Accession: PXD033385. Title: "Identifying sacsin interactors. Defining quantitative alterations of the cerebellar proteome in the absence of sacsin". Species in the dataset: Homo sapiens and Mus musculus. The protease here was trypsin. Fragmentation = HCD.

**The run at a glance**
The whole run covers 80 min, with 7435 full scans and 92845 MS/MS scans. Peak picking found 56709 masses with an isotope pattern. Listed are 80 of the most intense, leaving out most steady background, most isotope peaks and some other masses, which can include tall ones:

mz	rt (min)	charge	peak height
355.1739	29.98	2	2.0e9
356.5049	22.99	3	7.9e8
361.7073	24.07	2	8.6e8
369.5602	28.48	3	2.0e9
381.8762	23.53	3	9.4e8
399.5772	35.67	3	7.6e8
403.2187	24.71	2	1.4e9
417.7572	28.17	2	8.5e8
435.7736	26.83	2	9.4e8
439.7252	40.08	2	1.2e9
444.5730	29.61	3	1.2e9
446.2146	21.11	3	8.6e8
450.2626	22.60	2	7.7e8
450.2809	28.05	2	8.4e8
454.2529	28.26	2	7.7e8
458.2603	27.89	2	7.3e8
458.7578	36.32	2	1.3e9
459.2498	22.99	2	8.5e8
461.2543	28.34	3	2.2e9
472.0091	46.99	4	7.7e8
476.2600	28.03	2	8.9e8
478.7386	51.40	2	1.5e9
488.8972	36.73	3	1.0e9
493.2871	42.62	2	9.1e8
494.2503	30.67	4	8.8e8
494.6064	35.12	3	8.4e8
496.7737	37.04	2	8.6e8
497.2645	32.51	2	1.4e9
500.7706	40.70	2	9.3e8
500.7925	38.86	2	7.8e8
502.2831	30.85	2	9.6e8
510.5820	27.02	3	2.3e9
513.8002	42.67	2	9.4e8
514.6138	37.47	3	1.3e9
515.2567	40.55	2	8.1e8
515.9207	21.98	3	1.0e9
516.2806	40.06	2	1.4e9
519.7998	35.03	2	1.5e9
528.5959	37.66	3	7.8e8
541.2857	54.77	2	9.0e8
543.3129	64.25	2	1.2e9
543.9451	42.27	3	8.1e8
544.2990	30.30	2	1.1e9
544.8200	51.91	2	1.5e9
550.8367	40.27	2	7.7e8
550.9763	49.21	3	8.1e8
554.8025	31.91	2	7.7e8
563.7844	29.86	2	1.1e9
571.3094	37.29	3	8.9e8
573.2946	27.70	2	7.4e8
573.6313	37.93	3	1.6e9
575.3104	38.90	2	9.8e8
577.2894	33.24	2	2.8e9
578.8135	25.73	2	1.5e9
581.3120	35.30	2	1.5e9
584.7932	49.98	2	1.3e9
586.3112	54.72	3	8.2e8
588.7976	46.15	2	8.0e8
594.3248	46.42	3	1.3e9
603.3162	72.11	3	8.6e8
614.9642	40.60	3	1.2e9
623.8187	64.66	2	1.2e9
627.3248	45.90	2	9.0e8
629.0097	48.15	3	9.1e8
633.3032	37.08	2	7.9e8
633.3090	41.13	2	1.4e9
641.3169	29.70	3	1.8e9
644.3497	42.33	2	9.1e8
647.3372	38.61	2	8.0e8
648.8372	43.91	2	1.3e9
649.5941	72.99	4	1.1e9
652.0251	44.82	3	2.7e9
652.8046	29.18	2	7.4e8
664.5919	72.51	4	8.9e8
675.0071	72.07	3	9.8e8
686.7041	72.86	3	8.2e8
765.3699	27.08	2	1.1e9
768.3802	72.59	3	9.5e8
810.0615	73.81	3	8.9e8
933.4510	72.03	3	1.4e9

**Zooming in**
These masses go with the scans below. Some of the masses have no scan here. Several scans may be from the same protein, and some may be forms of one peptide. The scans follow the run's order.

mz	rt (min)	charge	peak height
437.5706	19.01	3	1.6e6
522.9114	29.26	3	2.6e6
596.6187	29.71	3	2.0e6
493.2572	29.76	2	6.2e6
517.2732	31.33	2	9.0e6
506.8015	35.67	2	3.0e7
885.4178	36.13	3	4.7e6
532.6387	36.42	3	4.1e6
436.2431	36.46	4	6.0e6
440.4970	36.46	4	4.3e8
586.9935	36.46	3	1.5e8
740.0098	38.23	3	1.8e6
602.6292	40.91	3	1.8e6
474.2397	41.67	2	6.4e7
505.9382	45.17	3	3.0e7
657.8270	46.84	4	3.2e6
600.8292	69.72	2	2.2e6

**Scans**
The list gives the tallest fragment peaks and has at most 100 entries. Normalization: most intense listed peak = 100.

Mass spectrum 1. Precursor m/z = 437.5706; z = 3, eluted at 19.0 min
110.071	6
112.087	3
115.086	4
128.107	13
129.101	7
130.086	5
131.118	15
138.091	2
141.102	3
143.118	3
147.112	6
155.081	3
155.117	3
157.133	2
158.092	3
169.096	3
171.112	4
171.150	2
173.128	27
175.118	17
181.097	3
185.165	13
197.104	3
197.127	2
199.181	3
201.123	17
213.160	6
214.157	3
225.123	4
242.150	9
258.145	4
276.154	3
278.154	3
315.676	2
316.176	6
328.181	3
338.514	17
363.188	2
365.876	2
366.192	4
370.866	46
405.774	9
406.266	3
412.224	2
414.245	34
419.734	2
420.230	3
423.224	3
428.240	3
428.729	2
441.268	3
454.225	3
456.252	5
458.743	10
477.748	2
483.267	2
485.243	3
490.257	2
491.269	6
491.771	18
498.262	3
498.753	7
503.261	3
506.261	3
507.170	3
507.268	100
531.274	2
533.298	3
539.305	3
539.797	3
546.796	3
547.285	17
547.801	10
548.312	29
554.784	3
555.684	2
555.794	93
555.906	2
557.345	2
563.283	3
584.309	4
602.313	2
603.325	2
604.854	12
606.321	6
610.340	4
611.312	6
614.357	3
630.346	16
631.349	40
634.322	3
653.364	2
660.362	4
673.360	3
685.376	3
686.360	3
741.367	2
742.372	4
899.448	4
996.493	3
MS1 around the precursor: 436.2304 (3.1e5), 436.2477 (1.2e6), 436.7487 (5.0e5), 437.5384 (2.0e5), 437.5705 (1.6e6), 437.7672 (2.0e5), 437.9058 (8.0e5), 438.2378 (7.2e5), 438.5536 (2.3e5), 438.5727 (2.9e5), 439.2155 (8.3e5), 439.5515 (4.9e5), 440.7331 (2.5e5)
Putative peptide: VTPPASRAPQMR
Match probability: 99%
Protein: Coiled-coil-helix-coiled-coil-helix domain-containing protein 2 (Chchd2, Q9D1L0)
Fragment annotation:
175.118,y1
531.274,y4
602.313,y5
423.224,y7²⁺
458.743,y8²⁺
507.268,y9²⁺
338.514,y9³⁺
555.794,y10²⁺
370.866,y10³⁺
606.321,y11²⁺
201.123,b2
158.092,y1-NH3
899.448,y8-NH3
498.262,y9-H2O²⁺
498.753,y9-NH3²⁺
546.796,y10-H2O²⁺
547.285,y10-NH3²⁺
173.128,a2
483.267,internal-PASRA
112.087,imm. R-NH3

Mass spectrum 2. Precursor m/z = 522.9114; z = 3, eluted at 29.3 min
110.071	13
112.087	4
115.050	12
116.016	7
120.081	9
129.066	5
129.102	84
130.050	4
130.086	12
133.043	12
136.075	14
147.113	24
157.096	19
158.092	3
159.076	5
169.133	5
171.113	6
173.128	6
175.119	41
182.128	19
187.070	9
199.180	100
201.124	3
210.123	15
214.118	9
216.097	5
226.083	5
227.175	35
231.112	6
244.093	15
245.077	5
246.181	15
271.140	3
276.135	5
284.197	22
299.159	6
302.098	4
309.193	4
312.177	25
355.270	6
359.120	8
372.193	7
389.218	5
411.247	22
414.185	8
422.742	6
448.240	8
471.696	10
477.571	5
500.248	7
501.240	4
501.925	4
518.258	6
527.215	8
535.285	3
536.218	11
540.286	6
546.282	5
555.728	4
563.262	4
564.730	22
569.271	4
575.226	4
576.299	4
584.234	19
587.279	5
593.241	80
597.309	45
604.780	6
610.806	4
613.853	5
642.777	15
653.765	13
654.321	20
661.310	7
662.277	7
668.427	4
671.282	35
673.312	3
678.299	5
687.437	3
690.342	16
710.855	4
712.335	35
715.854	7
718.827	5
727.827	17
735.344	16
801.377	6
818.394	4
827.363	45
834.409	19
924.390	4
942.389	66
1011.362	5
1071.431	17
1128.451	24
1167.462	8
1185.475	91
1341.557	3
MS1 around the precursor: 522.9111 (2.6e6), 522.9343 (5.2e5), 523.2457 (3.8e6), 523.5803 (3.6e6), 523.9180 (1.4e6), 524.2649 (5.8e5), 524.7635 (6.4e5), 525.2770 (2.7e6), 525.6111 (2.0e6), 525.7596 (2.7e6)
Putative peptide: QFLEC[+57.0215]AQNQSDVK
Match probability: 90%
Protein: Coiled-coil-helix-coiled-coil-helix domain-containing protein 2 (Chchd2, Q9D1L0)
Fragment annotation:
147.113,y1
246.181,y2
448.240,y4
576.299,y5
690.342,y6
818.394,y7
276.135,b2
389.218,b3
518.258,b4
129.102,y1-H2O
130.086,y1-NH3
673.312,y6-NH3
801.377,y7-NH3
372.193,b3-NH3
500.248,b4-H2O
120.081,imm. F
133.043,imm. C(cam)

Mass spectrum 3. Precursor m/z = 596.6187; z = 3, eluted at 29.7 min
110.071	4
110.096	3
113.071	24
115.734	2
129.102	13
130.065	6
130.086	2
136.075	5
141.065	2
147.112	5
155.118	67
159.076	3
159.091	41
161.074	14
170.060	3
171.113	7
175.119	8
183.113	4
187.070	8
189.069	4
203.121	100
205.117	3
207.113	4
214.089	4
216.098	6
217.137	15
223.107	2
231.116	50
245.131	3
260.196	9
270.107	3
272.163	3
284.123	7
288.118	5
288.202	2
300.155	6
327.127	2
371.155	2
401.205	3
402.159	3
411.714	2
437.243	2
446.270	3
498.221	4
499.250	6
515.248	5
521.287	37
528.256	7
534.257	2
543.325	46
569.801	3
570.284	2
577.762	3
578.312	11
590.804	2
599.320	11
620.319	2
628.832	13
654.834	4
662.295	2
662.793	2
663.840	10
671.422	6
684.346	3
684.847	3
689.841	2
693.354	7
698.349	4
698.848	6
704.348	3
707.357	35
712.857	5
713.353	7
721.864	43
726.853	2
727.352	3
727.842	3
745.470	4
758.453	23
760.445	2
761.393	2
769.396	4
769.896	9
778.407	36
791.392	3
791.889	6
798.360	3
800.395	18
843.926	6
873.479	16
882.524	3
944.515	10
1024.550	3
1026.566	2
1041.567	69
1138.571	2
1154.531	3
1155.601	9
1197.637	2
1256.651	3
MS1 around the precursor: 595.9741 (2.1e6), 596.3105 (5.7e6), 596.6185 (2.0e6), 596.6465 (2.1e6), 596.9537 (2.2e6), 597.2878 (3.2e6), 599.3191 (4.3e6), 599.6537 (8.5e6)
Putative peptide: GMWSEGNGSHTIRDLK
Match probability: 99%
Protein: Staphylococcal nuclease domain-containing protein 1 (Snd1, Q78PY7)
Fragment annotation:
147.112,y1
260.196,y2
1026.566,y9
1197.637,y11
599.320,y11²⁺
663.840,y12²⁺
707.357,y13²⁺
800.395,y14²⁺
189.069,b2
129.102,y1-H2O
130.086,y1-NH3
590.804,y11-NH3²⁺
654.834,y12-H2O²⁺
698.349,y13-H2O²⁺
698.848,y13-NH3²⁺
791.392,y14-H2O²⁺
791.889,y14-NH3²⁺
161.074,a2
110.071,imm. H
159.091,imm. W
Likely also present: VMLGETNPADSKPGTIR [z=3] - y1 175.119, b2 231.116, y2 288.202, y4 446.270, y5 543.325, y6 671.422, y7 758.453, y8 873.479, y9 944.515, y10 1041.567, y12 1256.651

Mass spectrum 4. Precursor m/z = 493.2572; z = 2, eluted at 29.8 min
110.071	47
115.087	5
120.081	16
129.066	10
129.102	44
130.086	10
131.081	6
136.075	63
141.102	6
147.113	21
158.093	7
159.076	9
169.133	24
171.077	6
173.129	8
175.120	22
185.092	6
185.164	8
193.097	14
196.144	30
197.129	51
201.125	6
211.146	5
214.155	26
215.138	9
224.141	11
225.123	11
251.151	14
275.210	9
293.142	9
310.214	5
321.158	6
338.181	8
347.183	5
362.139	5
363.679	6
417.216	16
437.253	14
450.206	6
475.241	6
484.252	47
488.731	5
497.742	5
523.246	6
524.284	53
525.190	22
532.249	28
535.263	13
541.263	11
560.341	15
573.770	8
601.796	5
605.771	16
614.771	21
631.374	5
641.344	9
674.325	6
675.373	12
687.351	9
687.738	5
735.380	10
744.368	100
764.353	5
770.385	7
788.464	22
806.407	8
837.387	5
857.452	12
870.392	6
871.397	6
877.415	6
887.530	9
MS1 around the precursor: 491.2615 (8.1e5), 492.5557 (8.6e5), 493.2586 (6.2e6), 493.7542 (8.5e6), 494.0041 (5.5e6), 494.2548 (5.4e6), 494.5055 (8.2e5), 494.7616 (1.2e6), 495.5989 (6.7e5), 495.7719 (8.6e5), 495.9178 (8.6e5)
Putative peptide: QLGYSVYR
Match probability: 99%
Protein: N-alpha-acetyltransferase 20 (Naa20, P61600)
Fragment annotation:
175.120,y1
338.181,y2
437.253,y3
524.284,y4
687.351,y5
744.368,y6
857.452,y7
158.093,y1-NH3
321.158,y2-NH3
363.679,y6-H2O²⁺
224.141,b2-H2O
225.123,b2-NH3
214.155,a2
484.252,prec-H2O²⁺
136.075,imm. Y

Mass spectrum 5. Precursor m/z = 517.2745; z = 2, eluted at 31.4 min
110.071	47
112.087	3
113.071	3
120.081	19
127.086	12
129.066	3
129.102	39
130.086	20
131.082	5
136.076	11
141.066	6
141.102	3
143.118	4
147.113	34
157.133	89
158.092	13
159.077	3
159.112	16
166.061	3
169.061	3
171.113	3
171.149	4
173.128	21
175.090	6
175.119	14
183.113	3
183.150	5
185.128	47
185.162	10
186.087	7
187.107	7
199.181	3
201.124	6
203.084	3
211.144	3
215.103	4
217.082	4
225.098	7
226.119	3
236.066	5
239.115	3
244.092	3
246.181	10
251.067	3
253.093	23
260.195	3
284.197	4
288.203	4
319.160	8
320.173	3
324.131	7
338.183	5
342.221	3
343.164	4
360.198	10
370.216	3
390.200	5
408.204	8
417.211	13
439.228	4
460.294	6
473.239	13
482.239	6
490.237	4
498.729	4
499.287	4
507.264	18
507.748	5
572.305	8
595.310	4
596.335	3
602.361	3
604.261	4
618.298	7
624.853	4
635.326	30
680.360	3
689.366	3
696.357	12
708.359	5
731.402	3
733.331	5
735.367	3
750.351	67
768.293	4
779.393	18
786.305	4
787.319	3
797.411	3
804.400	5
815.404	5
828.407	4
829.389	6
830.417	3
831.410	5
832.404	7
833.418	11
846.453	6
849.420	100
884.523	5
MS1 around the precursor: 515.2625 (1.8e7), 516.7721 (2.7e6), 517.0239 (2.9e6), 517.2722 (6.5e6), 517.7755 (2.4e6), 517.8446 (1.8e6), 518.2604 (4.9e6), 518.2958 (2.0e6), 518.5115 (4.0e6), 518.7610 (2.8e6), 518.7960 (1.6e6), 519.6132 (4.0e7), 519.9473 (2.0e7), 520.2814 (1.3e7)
Putative peptide: AIVDQFGQR
Match probability: 99%
Protein: Rab proteins geranylgeranyltransferase component A 1 (Chm, Q9QXG2)
Fragment annotation:
175.119,y1
360.198,y3
507.264,y4
635.326,y5
750.351,y6
849.420,y7
185.128,b2
284.197,b3
158.092,y1-NH3
490.237,y4-NH3
618.298,y5-NH3
733.331,y6-NH3
831.410,y7-H2O
473.239,y8-NH3²⁺
157.133,a2
186.087,internal-GQ
187.107,internal-VD-CO
215.103,internal-VD
244.092,internal-DQ
343.164,internal-VDQ
112.087,imm. R-NH3
120.081,imm. F

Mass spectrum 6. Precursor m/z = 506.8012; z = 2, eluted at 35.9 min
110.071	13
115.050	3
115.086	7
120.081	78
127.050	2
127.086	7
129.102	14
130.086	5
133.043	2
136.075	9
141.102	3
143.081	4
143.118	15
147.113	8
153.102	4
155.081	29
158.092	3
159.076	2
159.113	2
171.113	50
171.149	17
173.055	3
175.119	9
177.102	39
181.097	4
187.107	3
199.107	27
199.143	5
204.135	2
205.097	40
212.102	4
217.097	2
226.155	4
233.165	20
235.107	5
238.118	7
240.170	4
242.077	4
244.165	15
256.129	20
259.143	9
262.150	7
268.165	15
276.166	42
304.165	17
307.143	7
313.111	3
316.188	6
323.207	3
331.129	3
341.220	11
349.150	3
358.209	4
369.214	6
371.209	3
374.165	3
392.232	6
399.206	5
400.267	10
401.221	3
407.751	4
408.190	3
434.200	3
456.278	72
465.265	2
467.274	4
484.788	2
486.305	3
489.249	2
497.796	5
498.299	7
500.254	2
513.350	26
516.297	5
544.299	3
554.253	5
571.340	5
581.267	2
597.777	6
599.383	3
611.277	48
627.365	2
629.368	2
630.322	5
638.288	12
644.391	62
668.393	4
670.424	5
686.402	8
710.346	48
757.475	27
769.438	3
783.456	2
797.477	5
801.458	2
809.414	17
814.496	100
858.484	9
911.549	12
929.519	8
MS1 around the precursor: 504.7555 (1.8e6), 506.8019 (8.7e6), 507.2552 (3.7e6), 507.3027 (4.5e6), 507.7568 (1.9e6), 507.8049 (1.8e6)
Putative peptide: TPGLMIRPK
Match probability: 99%
Protein: Sodium/potassium-transporting ATPase subunit beta-2 (Atp1b2, P14231)
Fragment annotation:
147.113,y1
244.165,y2
400.267,y3
513.350,y4
644.391,y5
757.475,y6
814.496,y7
407.751,y7²⁺
911.549,y8
456.278,y8²⁺
199.107,b2
256.129,b3
369.214,b4
500.254,b5
769.438,b7
129.102,y1-H2O
130.086,y1-NH3
226.155,y2-H2O
627.365,y5-NH3
797.477,y7-NH3
181.097,b2-H2O
238.118,b3-H2O
171.113,a2
341.220,a4
497.796,prec-H2O²⁺
268.165,internal-PGL
399.206,internal-PGLM
668.393,internal-PGLMIR

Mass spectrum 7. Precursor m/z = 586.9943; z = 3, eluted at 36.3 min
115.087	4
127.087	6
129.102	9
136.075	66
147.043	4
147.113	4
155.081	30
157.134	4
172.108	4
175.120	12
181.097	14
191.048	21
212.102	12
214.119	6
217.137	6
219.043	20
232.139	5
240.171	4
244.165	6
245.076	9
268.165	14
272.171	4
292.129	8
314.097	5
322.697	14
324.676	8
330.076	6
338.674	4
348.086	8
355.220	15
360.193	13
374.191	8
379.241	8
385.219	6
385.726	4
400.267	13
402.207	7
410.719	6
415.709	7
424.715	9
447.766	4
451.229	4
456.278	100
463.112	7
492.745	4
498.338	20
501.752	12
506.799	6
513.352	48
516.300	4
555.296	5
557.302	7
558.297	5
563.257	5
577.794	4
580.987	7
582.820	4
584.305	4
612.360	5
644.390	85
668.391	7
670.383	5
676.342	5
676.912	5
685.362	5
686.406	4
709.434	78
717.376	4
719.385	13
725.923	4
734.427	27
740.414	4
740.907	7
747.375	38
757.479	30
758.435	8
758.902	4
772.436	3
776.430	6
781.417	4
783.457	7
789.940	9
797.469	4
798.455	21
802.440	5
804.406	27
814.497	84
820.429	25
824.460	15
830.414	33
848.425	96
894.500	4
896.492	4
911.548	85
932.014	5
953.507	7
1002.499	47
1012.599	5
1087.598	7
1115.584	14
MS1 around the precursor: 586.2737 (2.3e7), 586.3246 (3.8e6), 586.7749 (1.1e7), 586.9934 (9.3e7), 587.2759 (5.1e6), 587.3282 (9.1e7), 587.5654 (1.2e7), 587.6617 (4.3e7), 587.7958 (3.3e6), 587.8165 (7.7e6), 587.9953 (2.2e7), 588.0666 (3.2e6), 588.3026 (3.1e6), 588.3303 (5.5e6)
Compared with scan 6, the neutral mass is about 746.37 Da heavier. The peaks in common include that scan's y2, y3, y4, y5, y6, y7, y8 and y8²⁺. Shifted by that mass: that scan's b3 to 1002.499 (b9 here), b4 to 1115.584 (b10 here).
Putative peptide: YQDRLATPGLMIRPK
Match probability: 99%
Protein: Sodium/potassium-transporting ATPase subunit beta-2 (Atp1b2, P14231)
Fragment annotation:
147.113,y1
244.165,y2
400.267,y3
513.352,y4
644.390,y5
322.697,y5²⁺
757.479,y6
379.241,y6²⁺
814.497,y7
911.548,y8
456.278,y8²⁺
1012.599,y9
506.799,y9²⁺
676.912,y12²⁺
734.427,y13²⁺
798.455,y14²⁺
292.129,b2
563.257,b4
676.342,b5
338.674,b5²⁺
747.375,b6
374.191,b6²⁺
848.425,b7
424.715,b7²⁺
1002.499,b9
501.752,b9²⁺
1115.584,b10
558.297,b10²⁺
129.102,y1-H2O
797.469,y7-NH3
447.766,y8-NH3²⁺
789.940,y14-NH3²⁺
830.414,b7-H2O
415.709,b7-H2O²⁺
492.745,b9-H2O²⁺
719.385,a6
820.429,a7
580.987,prec-H2O³⁺
127.087,internal-PG-CO
155.081,internal-PG
268.165,internal-PGL
385.219,internal-DRL
668.391,internal-PGLMIR
136.075,imm. Y

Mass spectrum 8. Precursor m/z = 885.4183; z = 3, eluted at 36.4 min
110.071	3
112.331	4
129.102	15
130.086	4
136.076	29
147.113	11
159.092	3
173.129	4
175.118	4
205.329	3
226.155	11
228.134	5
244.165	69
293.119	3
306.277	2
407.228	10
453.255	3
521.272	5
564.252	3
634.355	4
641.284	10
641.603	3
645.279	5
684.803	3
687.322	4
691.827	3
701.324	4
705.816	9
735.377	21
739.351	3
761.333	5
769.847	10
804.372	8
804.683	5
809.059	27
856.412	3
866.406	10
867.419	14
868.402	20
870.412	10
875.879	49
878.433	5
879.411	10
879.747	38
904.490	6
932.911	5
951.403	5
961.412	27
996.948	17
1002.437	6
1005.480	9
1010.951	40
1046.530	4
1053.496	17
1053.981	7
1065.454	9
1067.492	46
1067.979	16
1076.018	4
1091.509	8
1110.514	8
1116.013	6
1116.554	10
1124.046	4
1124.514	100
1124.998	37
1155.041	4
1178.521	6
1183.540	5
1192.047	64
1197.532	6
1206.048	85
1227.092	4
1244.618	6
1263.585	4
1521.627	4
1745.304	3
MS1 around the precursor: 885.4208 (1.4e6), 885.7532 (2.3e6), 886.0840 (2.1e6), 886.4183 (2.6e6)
Putative peptide: NDVC[+57.0215]RPGRYYEQPDNGVLNYPK
Match probability: 99%
Protein: Sodium/potassium-transporting ATPase subunit beta-2 (Atp1b2, P14231)
Fragment annotation:
147.113,y1
244.165,y2
407.228,y3
521.272,y4
634.355,y5
904.490,y8
1116.554,y10
1244.618,y11
1005.480,y17²⁺
809.059,y20³⁺
645.279,b5
641.284,b10²⁺
705.816,b11²⁺
769.847,b12²⁺
875.879,b14²⁺
932.911,b15²⁺
961.412,b16²⁺
1010.951,b17²⁺
1067.492,b18²⁺
1124.514,b19²⁺
1206.048,b20²⁺
129.102,y1-H2O
130.086,y1-NH3
226.155,y2-H2O
1155.041,y19-NH3²⁺
1263.585,b10-H2O
761.333,b12-NH3²⁺
1002.437,b17-NH3²⁺
1116.013,b19-NH3²⁺
1197.532,b20-NH3²⁺
879.411,prec-H2O³⁺
879.747,prec-NH3³⁺
228.134,internal-LN
136.076,imm. Y

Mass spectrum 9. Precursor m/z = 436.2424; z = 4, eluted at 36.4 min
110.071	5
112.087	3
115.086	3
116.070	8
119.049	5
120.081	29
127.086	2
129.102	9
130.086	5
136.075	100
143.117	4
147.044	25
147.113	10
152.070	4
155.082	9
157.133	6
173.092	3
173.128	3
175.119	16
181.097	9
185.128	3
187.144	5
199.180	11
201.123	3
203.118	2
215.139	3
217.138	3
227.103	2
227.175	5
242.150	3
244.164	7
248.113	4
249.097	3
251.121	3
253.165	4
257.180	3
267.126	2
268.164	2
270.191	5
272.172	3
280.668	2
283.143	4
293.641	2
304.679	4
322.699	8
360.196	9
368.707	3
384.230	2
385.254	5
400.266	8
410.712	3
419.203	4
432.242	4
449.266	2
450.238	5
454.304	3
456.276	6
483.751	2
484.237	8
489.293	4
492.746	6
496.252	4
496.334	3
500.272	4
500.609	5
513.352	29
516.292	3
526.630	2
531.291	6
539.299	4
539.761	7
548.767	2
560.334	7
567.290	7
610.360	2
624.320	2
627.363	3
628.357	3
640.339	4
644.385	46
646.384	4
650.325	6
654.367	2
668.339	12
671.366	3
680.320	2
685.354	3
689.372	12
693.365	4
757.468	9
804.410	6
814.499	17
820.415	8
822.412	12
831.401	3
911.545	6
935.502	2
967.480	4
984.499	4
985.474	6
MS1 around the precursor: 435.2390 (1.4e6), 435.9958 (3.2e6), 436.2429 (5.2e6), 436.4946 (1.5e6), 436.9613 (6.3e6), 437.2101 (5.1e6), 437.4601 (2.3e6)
Compared with scan 7, the neutral mass is about 17.02 Da lighter. Shared peaks include that scan's y3, y4, y5, y5²⁺, y6, y7, y8 and y8²⁺. Moved by the same mass: that scan's b7 to 831.401, b9 to 985.474.
Putative peptide: YQ[-17.0265]DRLATPGLMIRPK
Match probability: 65%
Protein: Sodium/potassium-transporting ATPase subunit beta-2 (Atp1b2, P14231), if the peptide is right
Fragment annotation:
147.113,y1
244.164,y2
400.266,y3
513.352,y4
257.180,y4²⁺
644.385,y5
322.699,y5²⁺
757.468,y6
253.165,y6³⁺
814.499,y7
272.172,y7³⁺
911.545,y8
456.276,y8²⁺
831.401,b7
985.474,b9
500.272,b13³⁺
129.102,y1-H2O
130.086,y1-NH3
496.334,y4-NH3
627.363,y5-NH3
967.480,b9-H2O
484.237,b9-H2O²⁺
127.086,internal-PG-CO
155.082,internal-PG
157.133,internal-LA-CO
173.092,internal-AT
185.128,internal-LA
268.164,internal-PGL
270.191,internal-RL
496.252,internal-Q[-17.0265]DRL
112.087,imm. R-NH3
136.075,imm. Y
500.609,b13³⁺ iso1

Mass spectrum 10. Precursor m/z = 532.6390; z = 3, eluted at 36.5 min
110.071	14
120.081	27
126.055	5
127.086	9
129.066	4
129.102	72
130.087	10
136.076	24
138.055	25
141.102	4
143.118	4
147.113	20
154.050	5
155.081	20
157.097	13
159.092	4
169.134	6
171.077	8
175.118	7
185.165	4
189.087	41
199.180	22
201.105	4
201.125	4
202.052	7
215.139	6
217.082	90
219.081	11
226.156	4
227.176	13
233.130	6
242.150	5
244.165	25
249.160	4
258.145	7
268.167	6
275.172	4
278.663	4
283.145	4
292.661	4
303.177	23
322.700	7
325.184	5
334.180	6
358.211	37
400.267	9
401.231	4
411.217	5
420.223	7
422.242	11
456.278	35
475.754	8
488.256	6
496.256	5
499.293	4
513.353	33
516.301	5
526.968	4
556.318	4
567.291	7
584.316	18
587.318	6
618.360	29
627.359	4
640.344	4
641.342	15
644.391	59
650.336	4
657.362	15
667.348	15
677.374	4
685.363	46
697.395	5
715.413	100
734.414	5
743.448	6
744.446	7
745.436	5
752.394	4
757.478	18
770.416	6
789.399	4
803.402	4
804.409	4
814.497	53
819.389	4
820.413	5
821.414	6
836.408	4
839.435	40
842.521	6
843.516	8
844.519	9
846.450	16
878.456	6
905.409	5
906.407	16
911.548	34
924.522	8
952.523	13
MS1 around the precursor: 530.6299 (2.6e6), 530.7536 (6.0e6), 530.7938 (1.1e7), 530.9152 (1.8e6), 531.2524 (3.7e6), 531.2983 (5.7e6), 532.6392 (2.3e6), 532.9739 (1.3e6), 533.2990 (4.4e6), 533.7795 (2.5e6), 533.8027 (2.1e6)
Against scan 7, the neutral mass is about 163.07 Da lighter. Recurring here: that scan's y3, y4, y5, y5²⁺, y6, y7, y8 and y8²⁺. Shifted by that mass, divided by the ion's charge: that scan's b6 to 584.316 (b5 here), b6²⁺ to 292.661 (b5²⁺ here), b7 to 685.363 (b6 here), b9 to 839.435 (b8 here), b9²⁺ to 420.223 (b8²⁺ here).
Putative peptide: QDRLATPGLMIRPK
Match probability: 99%
Protein: Sodium/potassium-transporting ATPase subunit beta-2 (Atp1b2, P14231)
Fragment annotation:
147.113,y1
244.165,y2
400.267,y3
513.353,y4
644.391,y5
322.700,y5²⁺
757.478,y6
814.497,y7
911.548,y8
456.278,y8²⁺
584.316,b5
292.661,b5²⁺
685.363,b6
839.435,b8
420.223,b8²⁺
952.523,b9
129.102,y1-H2O
130.087,y1-NH3
226.156,y2-H2O
627.359,y5-NH3
496.256,b4-NH3
567.291,b5-NH3
667.348,b6-H2O
334.180,b6-H2O²⁺
411.217,b8-H2O²⁺
556.318,a5
924.522,a9
526.968,prec-NH3³⁺
268.167,internal-PGL
401.231,internal-MIR

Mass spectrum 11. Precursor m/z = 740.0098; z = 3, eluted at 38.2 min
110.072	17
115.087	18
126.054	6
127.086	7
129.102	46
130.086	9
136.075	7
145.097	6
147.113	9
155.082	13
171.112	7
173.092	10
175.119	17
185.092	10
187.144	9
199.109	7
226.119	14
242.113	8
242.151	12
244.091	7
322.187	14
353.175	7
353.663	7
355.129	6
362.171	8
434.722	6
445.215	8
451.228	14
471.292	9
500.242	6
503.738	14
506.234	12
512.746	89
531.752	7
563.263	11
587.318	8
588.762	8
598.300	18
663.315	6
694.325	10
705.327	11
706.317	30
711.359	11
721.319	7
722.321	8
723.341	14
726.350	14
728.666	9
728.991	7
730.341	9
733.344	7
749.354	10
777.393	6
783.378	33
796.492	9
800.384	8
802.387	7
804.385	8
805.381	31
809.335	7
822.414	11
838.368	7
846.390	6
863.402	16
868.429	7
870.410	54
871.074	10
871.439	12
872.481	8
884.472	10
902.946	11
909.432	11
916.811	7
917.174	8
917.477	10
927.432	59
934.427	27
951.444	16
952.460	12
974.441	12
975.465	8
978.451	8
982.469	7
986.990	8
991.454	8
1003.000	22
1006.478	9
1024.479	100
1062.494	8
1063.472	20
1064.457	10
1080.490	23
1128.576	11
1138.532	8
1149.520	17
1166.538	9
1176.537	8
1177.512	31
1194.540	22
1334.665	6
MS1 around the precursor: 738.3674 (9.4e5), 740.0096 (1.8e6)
Putative peptide: QGTVHAEVEENPGSGQFEFR
Match probability: 99%
Protein: Mitochondrial import inner membrane translocase subunit Tim21 (Timm21, Q8CCM6)
Fragment annotation:
175.119,y1
322.187,y2
451.228,y3
226.119,y3²⁺
598.300,y4
726.350,y5
783.378,y6
870.410,y7
927.432,y8
1024.479,y9
512.746,y9²⁺
1138.532,y10
723.341,b7
362.171,b7²⁺
822.414,b8
951.444,b9
1080.490,b10
1194.540,b11
909.432,y8-H2O
1006.478,y9-H2O
503.738,y9-H2O²⁺
506.234,b5-NH3
705.327,b7-H2O
706.317,b7-NH3
353.175,b7-H2O²⁺
353.663,b7-NH3²⁺
804.385,b8-H2O
805.381,b8-NH3
934.427,b9-NH3
1062.494,b10-H2O
1063.472,b10-NH3
531.752,b10-H2O²⁺
1176.537,b11-H2O
1177.512,b11-NH3
588.762,b11-H2O²⁺
1166.538,a11
127.086,internal-PG-CO
155.082,internal-PG
242.113,internal-PGS
244.091,internal-EN
110.072,imm. H

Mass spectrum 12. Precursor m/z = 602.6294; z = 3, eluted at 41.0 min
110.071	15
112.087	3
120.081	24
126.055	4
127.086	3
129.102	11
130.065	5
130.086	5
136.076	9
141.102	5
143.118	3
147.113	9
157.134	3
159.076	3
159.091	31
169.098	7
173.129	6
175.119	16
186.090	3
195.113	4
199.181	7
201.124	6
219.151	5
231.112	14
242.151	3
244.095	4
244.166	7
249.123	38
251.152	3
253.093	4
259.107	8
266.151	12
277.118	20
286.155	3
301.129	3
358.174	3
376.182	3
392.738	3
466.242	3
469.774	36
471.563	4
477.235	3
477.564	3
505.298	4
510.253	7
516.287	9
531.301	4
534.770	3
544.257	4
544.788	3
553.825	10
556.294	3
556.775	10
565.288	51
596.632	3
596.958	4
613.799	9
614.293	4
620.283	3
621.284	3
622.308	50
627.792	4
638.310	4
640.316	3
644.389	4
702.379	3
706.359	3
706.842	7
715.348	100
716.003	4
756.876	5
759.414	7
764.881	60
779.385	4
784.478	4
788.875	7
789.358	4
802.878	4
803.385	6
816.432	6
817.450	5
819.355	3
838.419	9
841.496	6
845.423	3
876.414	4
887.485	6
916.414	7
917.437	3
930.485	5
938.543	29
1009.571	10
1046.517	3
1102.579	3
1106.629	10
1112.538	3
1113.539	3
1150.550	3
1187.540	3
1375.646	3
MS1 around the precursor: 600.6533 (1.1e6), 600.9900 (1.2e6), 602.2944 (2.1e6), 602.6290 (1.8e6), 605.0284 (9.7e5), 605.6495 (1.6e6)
Putative peptide: EFVWNPRTHQFMGR at M+1
Match probability: 99%
Protein: Sodium/potassium-transporting ATPase subunit beta-2 (Atp1b2, P14231)
Fragment annotation:
175.119,y1
510.253,y4
638.310,y5
876.414,y7
565.288,y9²⁺
622.308,y10²⁺
715.348,y11²⁺
477.235,y11³⁺
764.881,y12²⁺
838.419,y13²⁺
277.118,b2
376.182,b3
621.284,y5-NH3
1112.538,y9-NH3
556.775,y9-NH3²⁺
613.799,y10-NH3²⁺
706.842,y11-NH3²⁺
259.107,b2-H2O
358.174,b3-H2O
544.257,b4-H2O
1150.550,b9-NH3
249.123,a2
286.155,internal-VW
301.129,internal-WN
110.071,imm. H
112.087,imm. R-NH3
120.081,imm. F
159.091,imm. W
1113.539,y9-NH3 iso1

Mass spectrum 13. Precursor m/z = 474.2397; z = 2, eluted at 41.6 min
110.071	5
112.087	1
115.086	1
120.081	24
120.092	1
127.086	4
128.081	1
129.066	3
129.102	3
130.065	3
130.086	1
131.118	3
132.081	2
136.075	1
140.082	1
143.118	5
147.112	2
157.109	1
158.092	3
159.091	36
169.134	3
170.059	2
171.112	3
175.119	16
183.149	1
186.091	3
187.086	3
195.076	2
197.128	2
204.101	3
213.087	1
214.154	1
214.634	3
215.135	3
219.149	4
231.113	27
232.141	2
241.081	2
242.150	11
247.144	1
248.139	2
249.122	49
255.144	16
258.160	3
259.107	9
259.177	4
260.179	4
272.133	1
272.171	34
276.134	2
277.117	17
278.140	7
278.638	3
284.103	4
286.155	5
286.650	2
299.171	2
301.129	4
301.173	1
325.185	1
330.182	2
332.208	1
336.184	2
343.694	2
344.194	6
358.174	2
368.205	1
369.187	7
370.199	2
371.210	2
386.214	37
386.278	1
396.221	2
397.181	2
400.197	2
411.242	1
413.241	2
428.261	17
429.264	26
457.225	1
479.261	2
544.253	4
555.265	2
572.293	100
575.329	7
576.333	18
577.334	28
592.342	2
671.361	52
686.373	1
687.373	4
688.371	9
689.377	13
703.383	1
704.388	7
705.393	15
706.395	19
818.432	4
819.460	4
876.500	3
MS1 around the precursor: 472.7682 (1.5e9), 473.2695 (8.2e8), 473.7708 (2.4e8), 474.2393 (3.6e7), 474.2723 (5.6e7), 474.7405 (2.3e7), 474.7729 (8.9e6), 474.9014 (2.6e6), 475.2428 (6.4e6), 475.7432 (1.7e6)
Putative peptide: EFVWNPR
Match probability: 99%
Protein: Sodium/potassium-transporting ATPase subunit beta-2 (Atp1b2, P14231)
Fragment annotation:
175.119,y1
272.171,y2
386.214,y3
572.293,y4
286.650,y4²⁺
671.361,y5
336.184,y5²⁺
818.432,y6
277.117,b2
157.109,y1-H2O
158.092,y1-NH3
255.144,y2-NH3
368.205,y3-H2O
369.187,y3-NH3
555.265,y4-NH3
278.140,y4-NH3²⁺
259.107,b2-H2O
358.174,b3-H2O
544.253,b4-H2O
249.122,a2
219.149,internal-FV-CO
247.144,internal-FV
258.160,internal-VW-CO
286.155,internal-VW
301.129,internal-WN
400.197,internal-VWN
112.087,imm. R-NH3
120.081,imm. F
159.091,imm. W

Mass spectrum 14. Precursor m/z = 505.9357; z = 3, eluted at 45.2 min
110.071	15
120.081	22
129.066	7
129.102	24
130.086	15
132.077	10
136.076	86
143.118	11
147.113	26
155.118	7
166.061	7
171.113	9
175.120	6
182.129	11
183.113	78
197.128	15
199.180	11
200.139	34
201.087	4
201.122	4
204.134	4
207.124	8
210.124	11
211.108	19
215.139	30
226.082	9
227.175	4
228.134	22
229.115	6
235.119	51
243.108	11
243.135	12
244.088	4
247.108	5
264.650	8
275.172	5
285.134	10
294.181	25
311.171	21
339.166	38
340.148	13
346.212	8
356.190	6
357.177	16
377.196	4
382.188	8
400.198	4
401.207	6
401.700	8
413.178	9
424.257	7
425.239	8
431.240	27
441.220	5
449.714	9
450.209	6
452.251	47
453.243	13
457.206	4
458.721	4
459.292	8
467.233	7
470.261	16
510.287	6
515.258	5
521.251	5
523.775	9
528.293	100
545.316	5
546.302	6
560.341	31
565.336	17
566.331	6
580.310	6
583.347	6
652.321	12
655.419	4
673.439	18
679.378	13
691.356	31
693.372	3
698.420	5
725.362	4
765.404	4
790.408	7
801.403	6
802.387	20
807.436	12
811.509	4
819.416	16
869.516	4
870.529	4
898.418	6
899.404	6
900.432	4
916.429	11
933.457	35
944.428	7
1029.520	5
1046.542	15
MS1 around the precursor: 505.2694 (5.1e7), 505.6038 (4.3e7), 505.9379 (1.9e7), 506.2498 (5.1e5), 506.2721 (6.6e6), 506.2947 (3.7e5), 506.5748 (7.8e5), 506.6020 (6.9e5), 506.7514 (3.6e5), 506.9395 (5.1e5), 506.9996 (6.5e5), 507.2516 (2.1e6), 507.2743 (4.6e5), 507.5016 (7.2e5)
Putative peptide: QVEILNQYPHFK
Match probability: 99%
Protein: Epoxide hydrolase 1 (Ephx1, Q9D379)
Fragment annotation:
147.113,y1
294.181,y2
431.240,y3
528.293,y4
264.650,y4²⁺
691.356,y5
819.416,y6
933.457,y7
467.233,y7²⁺
1046.542,y8
523.775,y8²⁺
228.134,b2
357.177,b3
470.261,b4
583.347,b5
129.102,y1-H2O
130.086,y1-NH3
802.387,y6-NH3
401.700,y6-NH3²⁺
916.429,y7-NH3
458.721,y7-NH3²⁺
1029.520,y8-NH3
515.258,y8-NH3²⁺
210.124,b2-H2O
211.108,b2-NH3
339.166,b3-H2O
340.148,b3-NH3
452.251,b4-H2O
565.336,b5-H2O
679.378,b6-H2O
807.436,b7-H2O
200.139,a2
199.180,internal-IL-CO
207.124,internal-PH-CO
215.139,internal-EI-CO
227.175,internal-IL
235.119,internal-PH
243.108,internal-NQ
243.135,internal-EI
285.134,internal-HF
382.188,internal-PHF
110.071,imm. H
120.081,imm. F
136.076,imm. Y

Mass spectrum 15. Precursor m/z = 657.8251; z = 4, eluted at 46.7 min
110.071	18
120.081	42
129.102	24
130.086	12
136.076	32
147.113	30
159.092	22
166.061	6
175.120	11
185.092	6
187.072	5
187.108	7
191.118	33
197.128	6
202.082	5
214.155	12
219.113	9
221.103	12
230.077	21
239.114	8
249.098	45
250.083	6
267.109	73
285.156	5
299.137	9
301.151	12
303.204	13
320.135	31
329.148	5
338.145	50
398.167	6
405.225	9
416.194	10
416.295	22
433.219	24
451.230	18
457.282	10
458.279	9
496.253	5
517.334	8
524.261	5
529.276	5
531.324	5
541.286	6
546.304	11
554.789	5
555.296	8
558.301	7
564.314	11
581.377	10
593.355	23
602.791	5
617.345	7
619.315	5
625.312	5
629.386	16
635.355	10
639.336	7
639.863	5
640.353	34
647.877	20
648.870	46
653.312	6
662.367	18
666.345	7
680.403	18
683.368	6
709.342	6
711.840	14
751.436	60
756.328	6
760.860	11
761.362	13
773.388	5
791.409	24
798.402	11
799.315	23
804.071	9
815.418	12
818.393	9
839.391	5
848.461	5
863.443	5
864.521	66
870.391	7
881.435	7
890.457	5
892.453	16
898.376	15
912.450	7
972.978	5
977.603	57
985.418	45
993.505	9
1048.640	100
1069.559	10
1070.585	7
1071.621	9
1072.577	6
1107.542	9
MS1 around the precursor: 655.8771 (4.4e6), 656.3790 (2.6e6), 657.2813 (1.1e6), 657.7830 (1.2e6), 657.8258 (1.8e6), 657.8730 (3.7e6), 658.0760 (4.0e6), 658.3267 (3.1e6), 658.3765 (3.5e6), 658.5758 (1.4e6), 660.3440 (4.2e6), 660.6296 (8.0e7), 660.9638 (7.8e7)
Putative peptide: AFWDVHRPVPGC[+57.0215]VNTTEMDIRK
Match probability: 99%
Protein: Regulator of G-protein signaling 6 (Rgs6, Q9Z2H2)
Fragment annotation:
147.113,y1
416.295,y3
531.324,y4
662.367,y5
791.409,y6
892.453,y7
993.505,y8
1107.542,y9
760.860,y13²⁺
804.071,y20³⁺
219.113,b2
912.450,b7
554.789,b9²⁺
711.840,b12²⁺
761.362,b13²⁺
818.393,b14²⁺
129.102,y1-H2O
130.086,y1-NH3
773.388,y6-H2O
496.253,b8-H2O²⁺
191.118,a2
653.312,prec-H2O⁴⁺
110.071,imm. H
120.081,imm. F
159.092,imm. W
Likely also present: EHALLAYTLGVK [z=2] - b2 267.109, y3 303.204, b3 338.145, b4 451.230, y5 517.334, b5 564.314, b6 635.355, y7 751.436, y8 864.521, y9 977.603, y10 1048.640

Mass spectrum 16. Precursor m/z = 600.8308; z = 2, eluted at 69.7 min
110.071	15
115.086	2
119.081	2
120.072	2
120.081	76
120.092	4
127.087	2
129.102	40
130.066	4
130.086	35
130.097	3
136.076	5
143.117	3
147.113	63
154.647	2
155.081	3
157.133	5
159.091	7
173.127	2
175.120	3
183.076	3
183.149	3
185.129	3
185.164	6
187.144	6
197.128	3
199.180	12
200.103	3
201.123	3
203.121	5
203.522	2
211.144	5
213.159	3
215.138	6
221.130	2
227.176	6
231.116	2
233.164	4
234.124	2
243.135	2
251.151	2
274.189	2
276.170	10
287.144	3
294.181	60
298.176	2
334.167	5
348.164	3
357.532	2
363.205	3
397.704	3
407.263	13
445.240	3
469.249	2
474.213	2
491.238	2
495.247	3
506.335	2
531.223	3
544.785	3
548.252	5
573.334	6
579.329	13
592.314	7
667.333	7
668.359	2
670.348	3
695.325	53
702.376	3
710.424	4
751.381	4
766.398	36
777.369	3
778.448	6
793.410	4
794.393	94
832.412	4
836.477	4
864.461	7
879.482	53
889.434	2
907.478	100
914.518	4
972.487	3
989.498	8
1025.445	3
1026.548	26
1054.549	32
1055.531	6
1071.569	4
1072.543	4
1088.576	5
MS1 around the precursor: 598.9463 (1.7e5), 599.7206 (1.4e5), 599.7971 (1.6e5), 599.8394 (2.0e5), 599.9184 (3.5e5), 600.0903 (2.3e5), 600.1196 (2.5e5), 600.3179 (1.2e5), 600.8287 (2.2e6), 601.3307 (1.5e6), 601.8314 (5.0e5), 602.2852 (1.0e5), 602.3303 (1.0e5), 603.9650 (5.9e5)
Putative peptide: [+43.0058]-SRGFGFVLFK
Match probability: 55%
Protein: Heterogeneous nuclear ribonucleoprotein D0 (Hnrnpd, Q60668) (or a close relative), if the peptide is right
Fragment annotation:
147.113,y1
294.181,y2
407.263,y3
506.335,y4
710.424,y6
914.518,y8
287.144,b2
491.238,b4
548.252,b5
695.325,b6
348.164,b6²⁺
794.393,b7
397.704,b7²⁺
907.478,b8
1054.549,b9
129.102,y1-H2O
130.086,y1-NH3
276.170,y2-H2O
474.213,b4-NH3
531.223,b5-NH3
777.369,b7-NH3
445.240,b8-H2O²⁺
667.333,a6
766.398,a7
879.482,a8
1026.548,a9
592.314,prec-NH3²⁺
185.164,internal-VL-CO
213.159,internal-VL
120.081,imm. F

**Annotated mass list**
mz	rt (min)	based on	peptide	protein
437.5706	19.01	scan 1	VTPPASRAPQMR	Chchd2
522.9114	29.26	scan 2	QFLEC[+57.0215]AQNQSDVK	Chchd2
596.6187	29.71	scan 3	GMWSEGNGSHTIRDLK	Snd1
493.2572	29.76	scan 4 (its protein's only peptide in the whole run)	QLGYSVYR	Naa20 (rests on one peptide)
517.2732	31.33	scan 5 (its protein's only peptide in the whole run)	AIVDQFGQR	Chm (rests on one peptide)
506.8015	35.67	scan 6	TPGLMIRPK	Atp1b2
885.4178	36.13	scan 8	NDVC[+57.0215]RPGRYYEQPDNGVLNYPK	Atp1b2
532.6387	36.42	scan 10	QDRLATPGLMIRPK	Atp1b2
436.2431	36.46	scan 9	YQ[-17.0265]DRLATPGLMIRPK (uncertain)	Atp1b2, if the peptide is right
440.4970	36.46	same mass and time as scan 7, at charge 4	YQDRLATPGLMIRPK	Atp1b2
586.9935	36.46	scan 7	YQDRLATPGLMIRPK	Atp1b2
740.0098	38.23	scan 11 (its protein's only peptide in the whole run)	QGTVHAEVEENPGSGQFEFR	Timm21 (rests on one peptide)
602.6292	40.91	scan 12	EFVWNPRTHQFMGR at M+1	Atp1b2
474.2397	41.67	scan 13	EFVWNPR	Atp1b2
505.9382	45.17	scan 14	QVEILNQYPHFK	Ephx1
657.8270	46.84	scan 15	AFWDVHRPVPGC[+57.0215]VNTTEMDIRK	Rgs6
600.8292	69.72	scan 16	[+43.0058]-SRGFGFVLFK (uncertain)	Hnrnpd (or a close relative), if the peptide is right

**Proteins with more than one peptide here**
- Scans 1 and 2: 2 peptides of Coiled-coil-helix-coiled-coil-helix domain-containing protein 2 (Chchd2, Q9D1L0). These scans cover residues 12-23 and 122-134 of its 153 residues.
- Scans 6, 7, 8, 10, 12 and 13: 6 peptides of Sodium/potassium-transporting ATPase subunit beta-2 (Atp1b2, P14231). These scans cover residues 19-32, 73-87 and 126-147 of its 290 residues. Scan 9 may belong here too.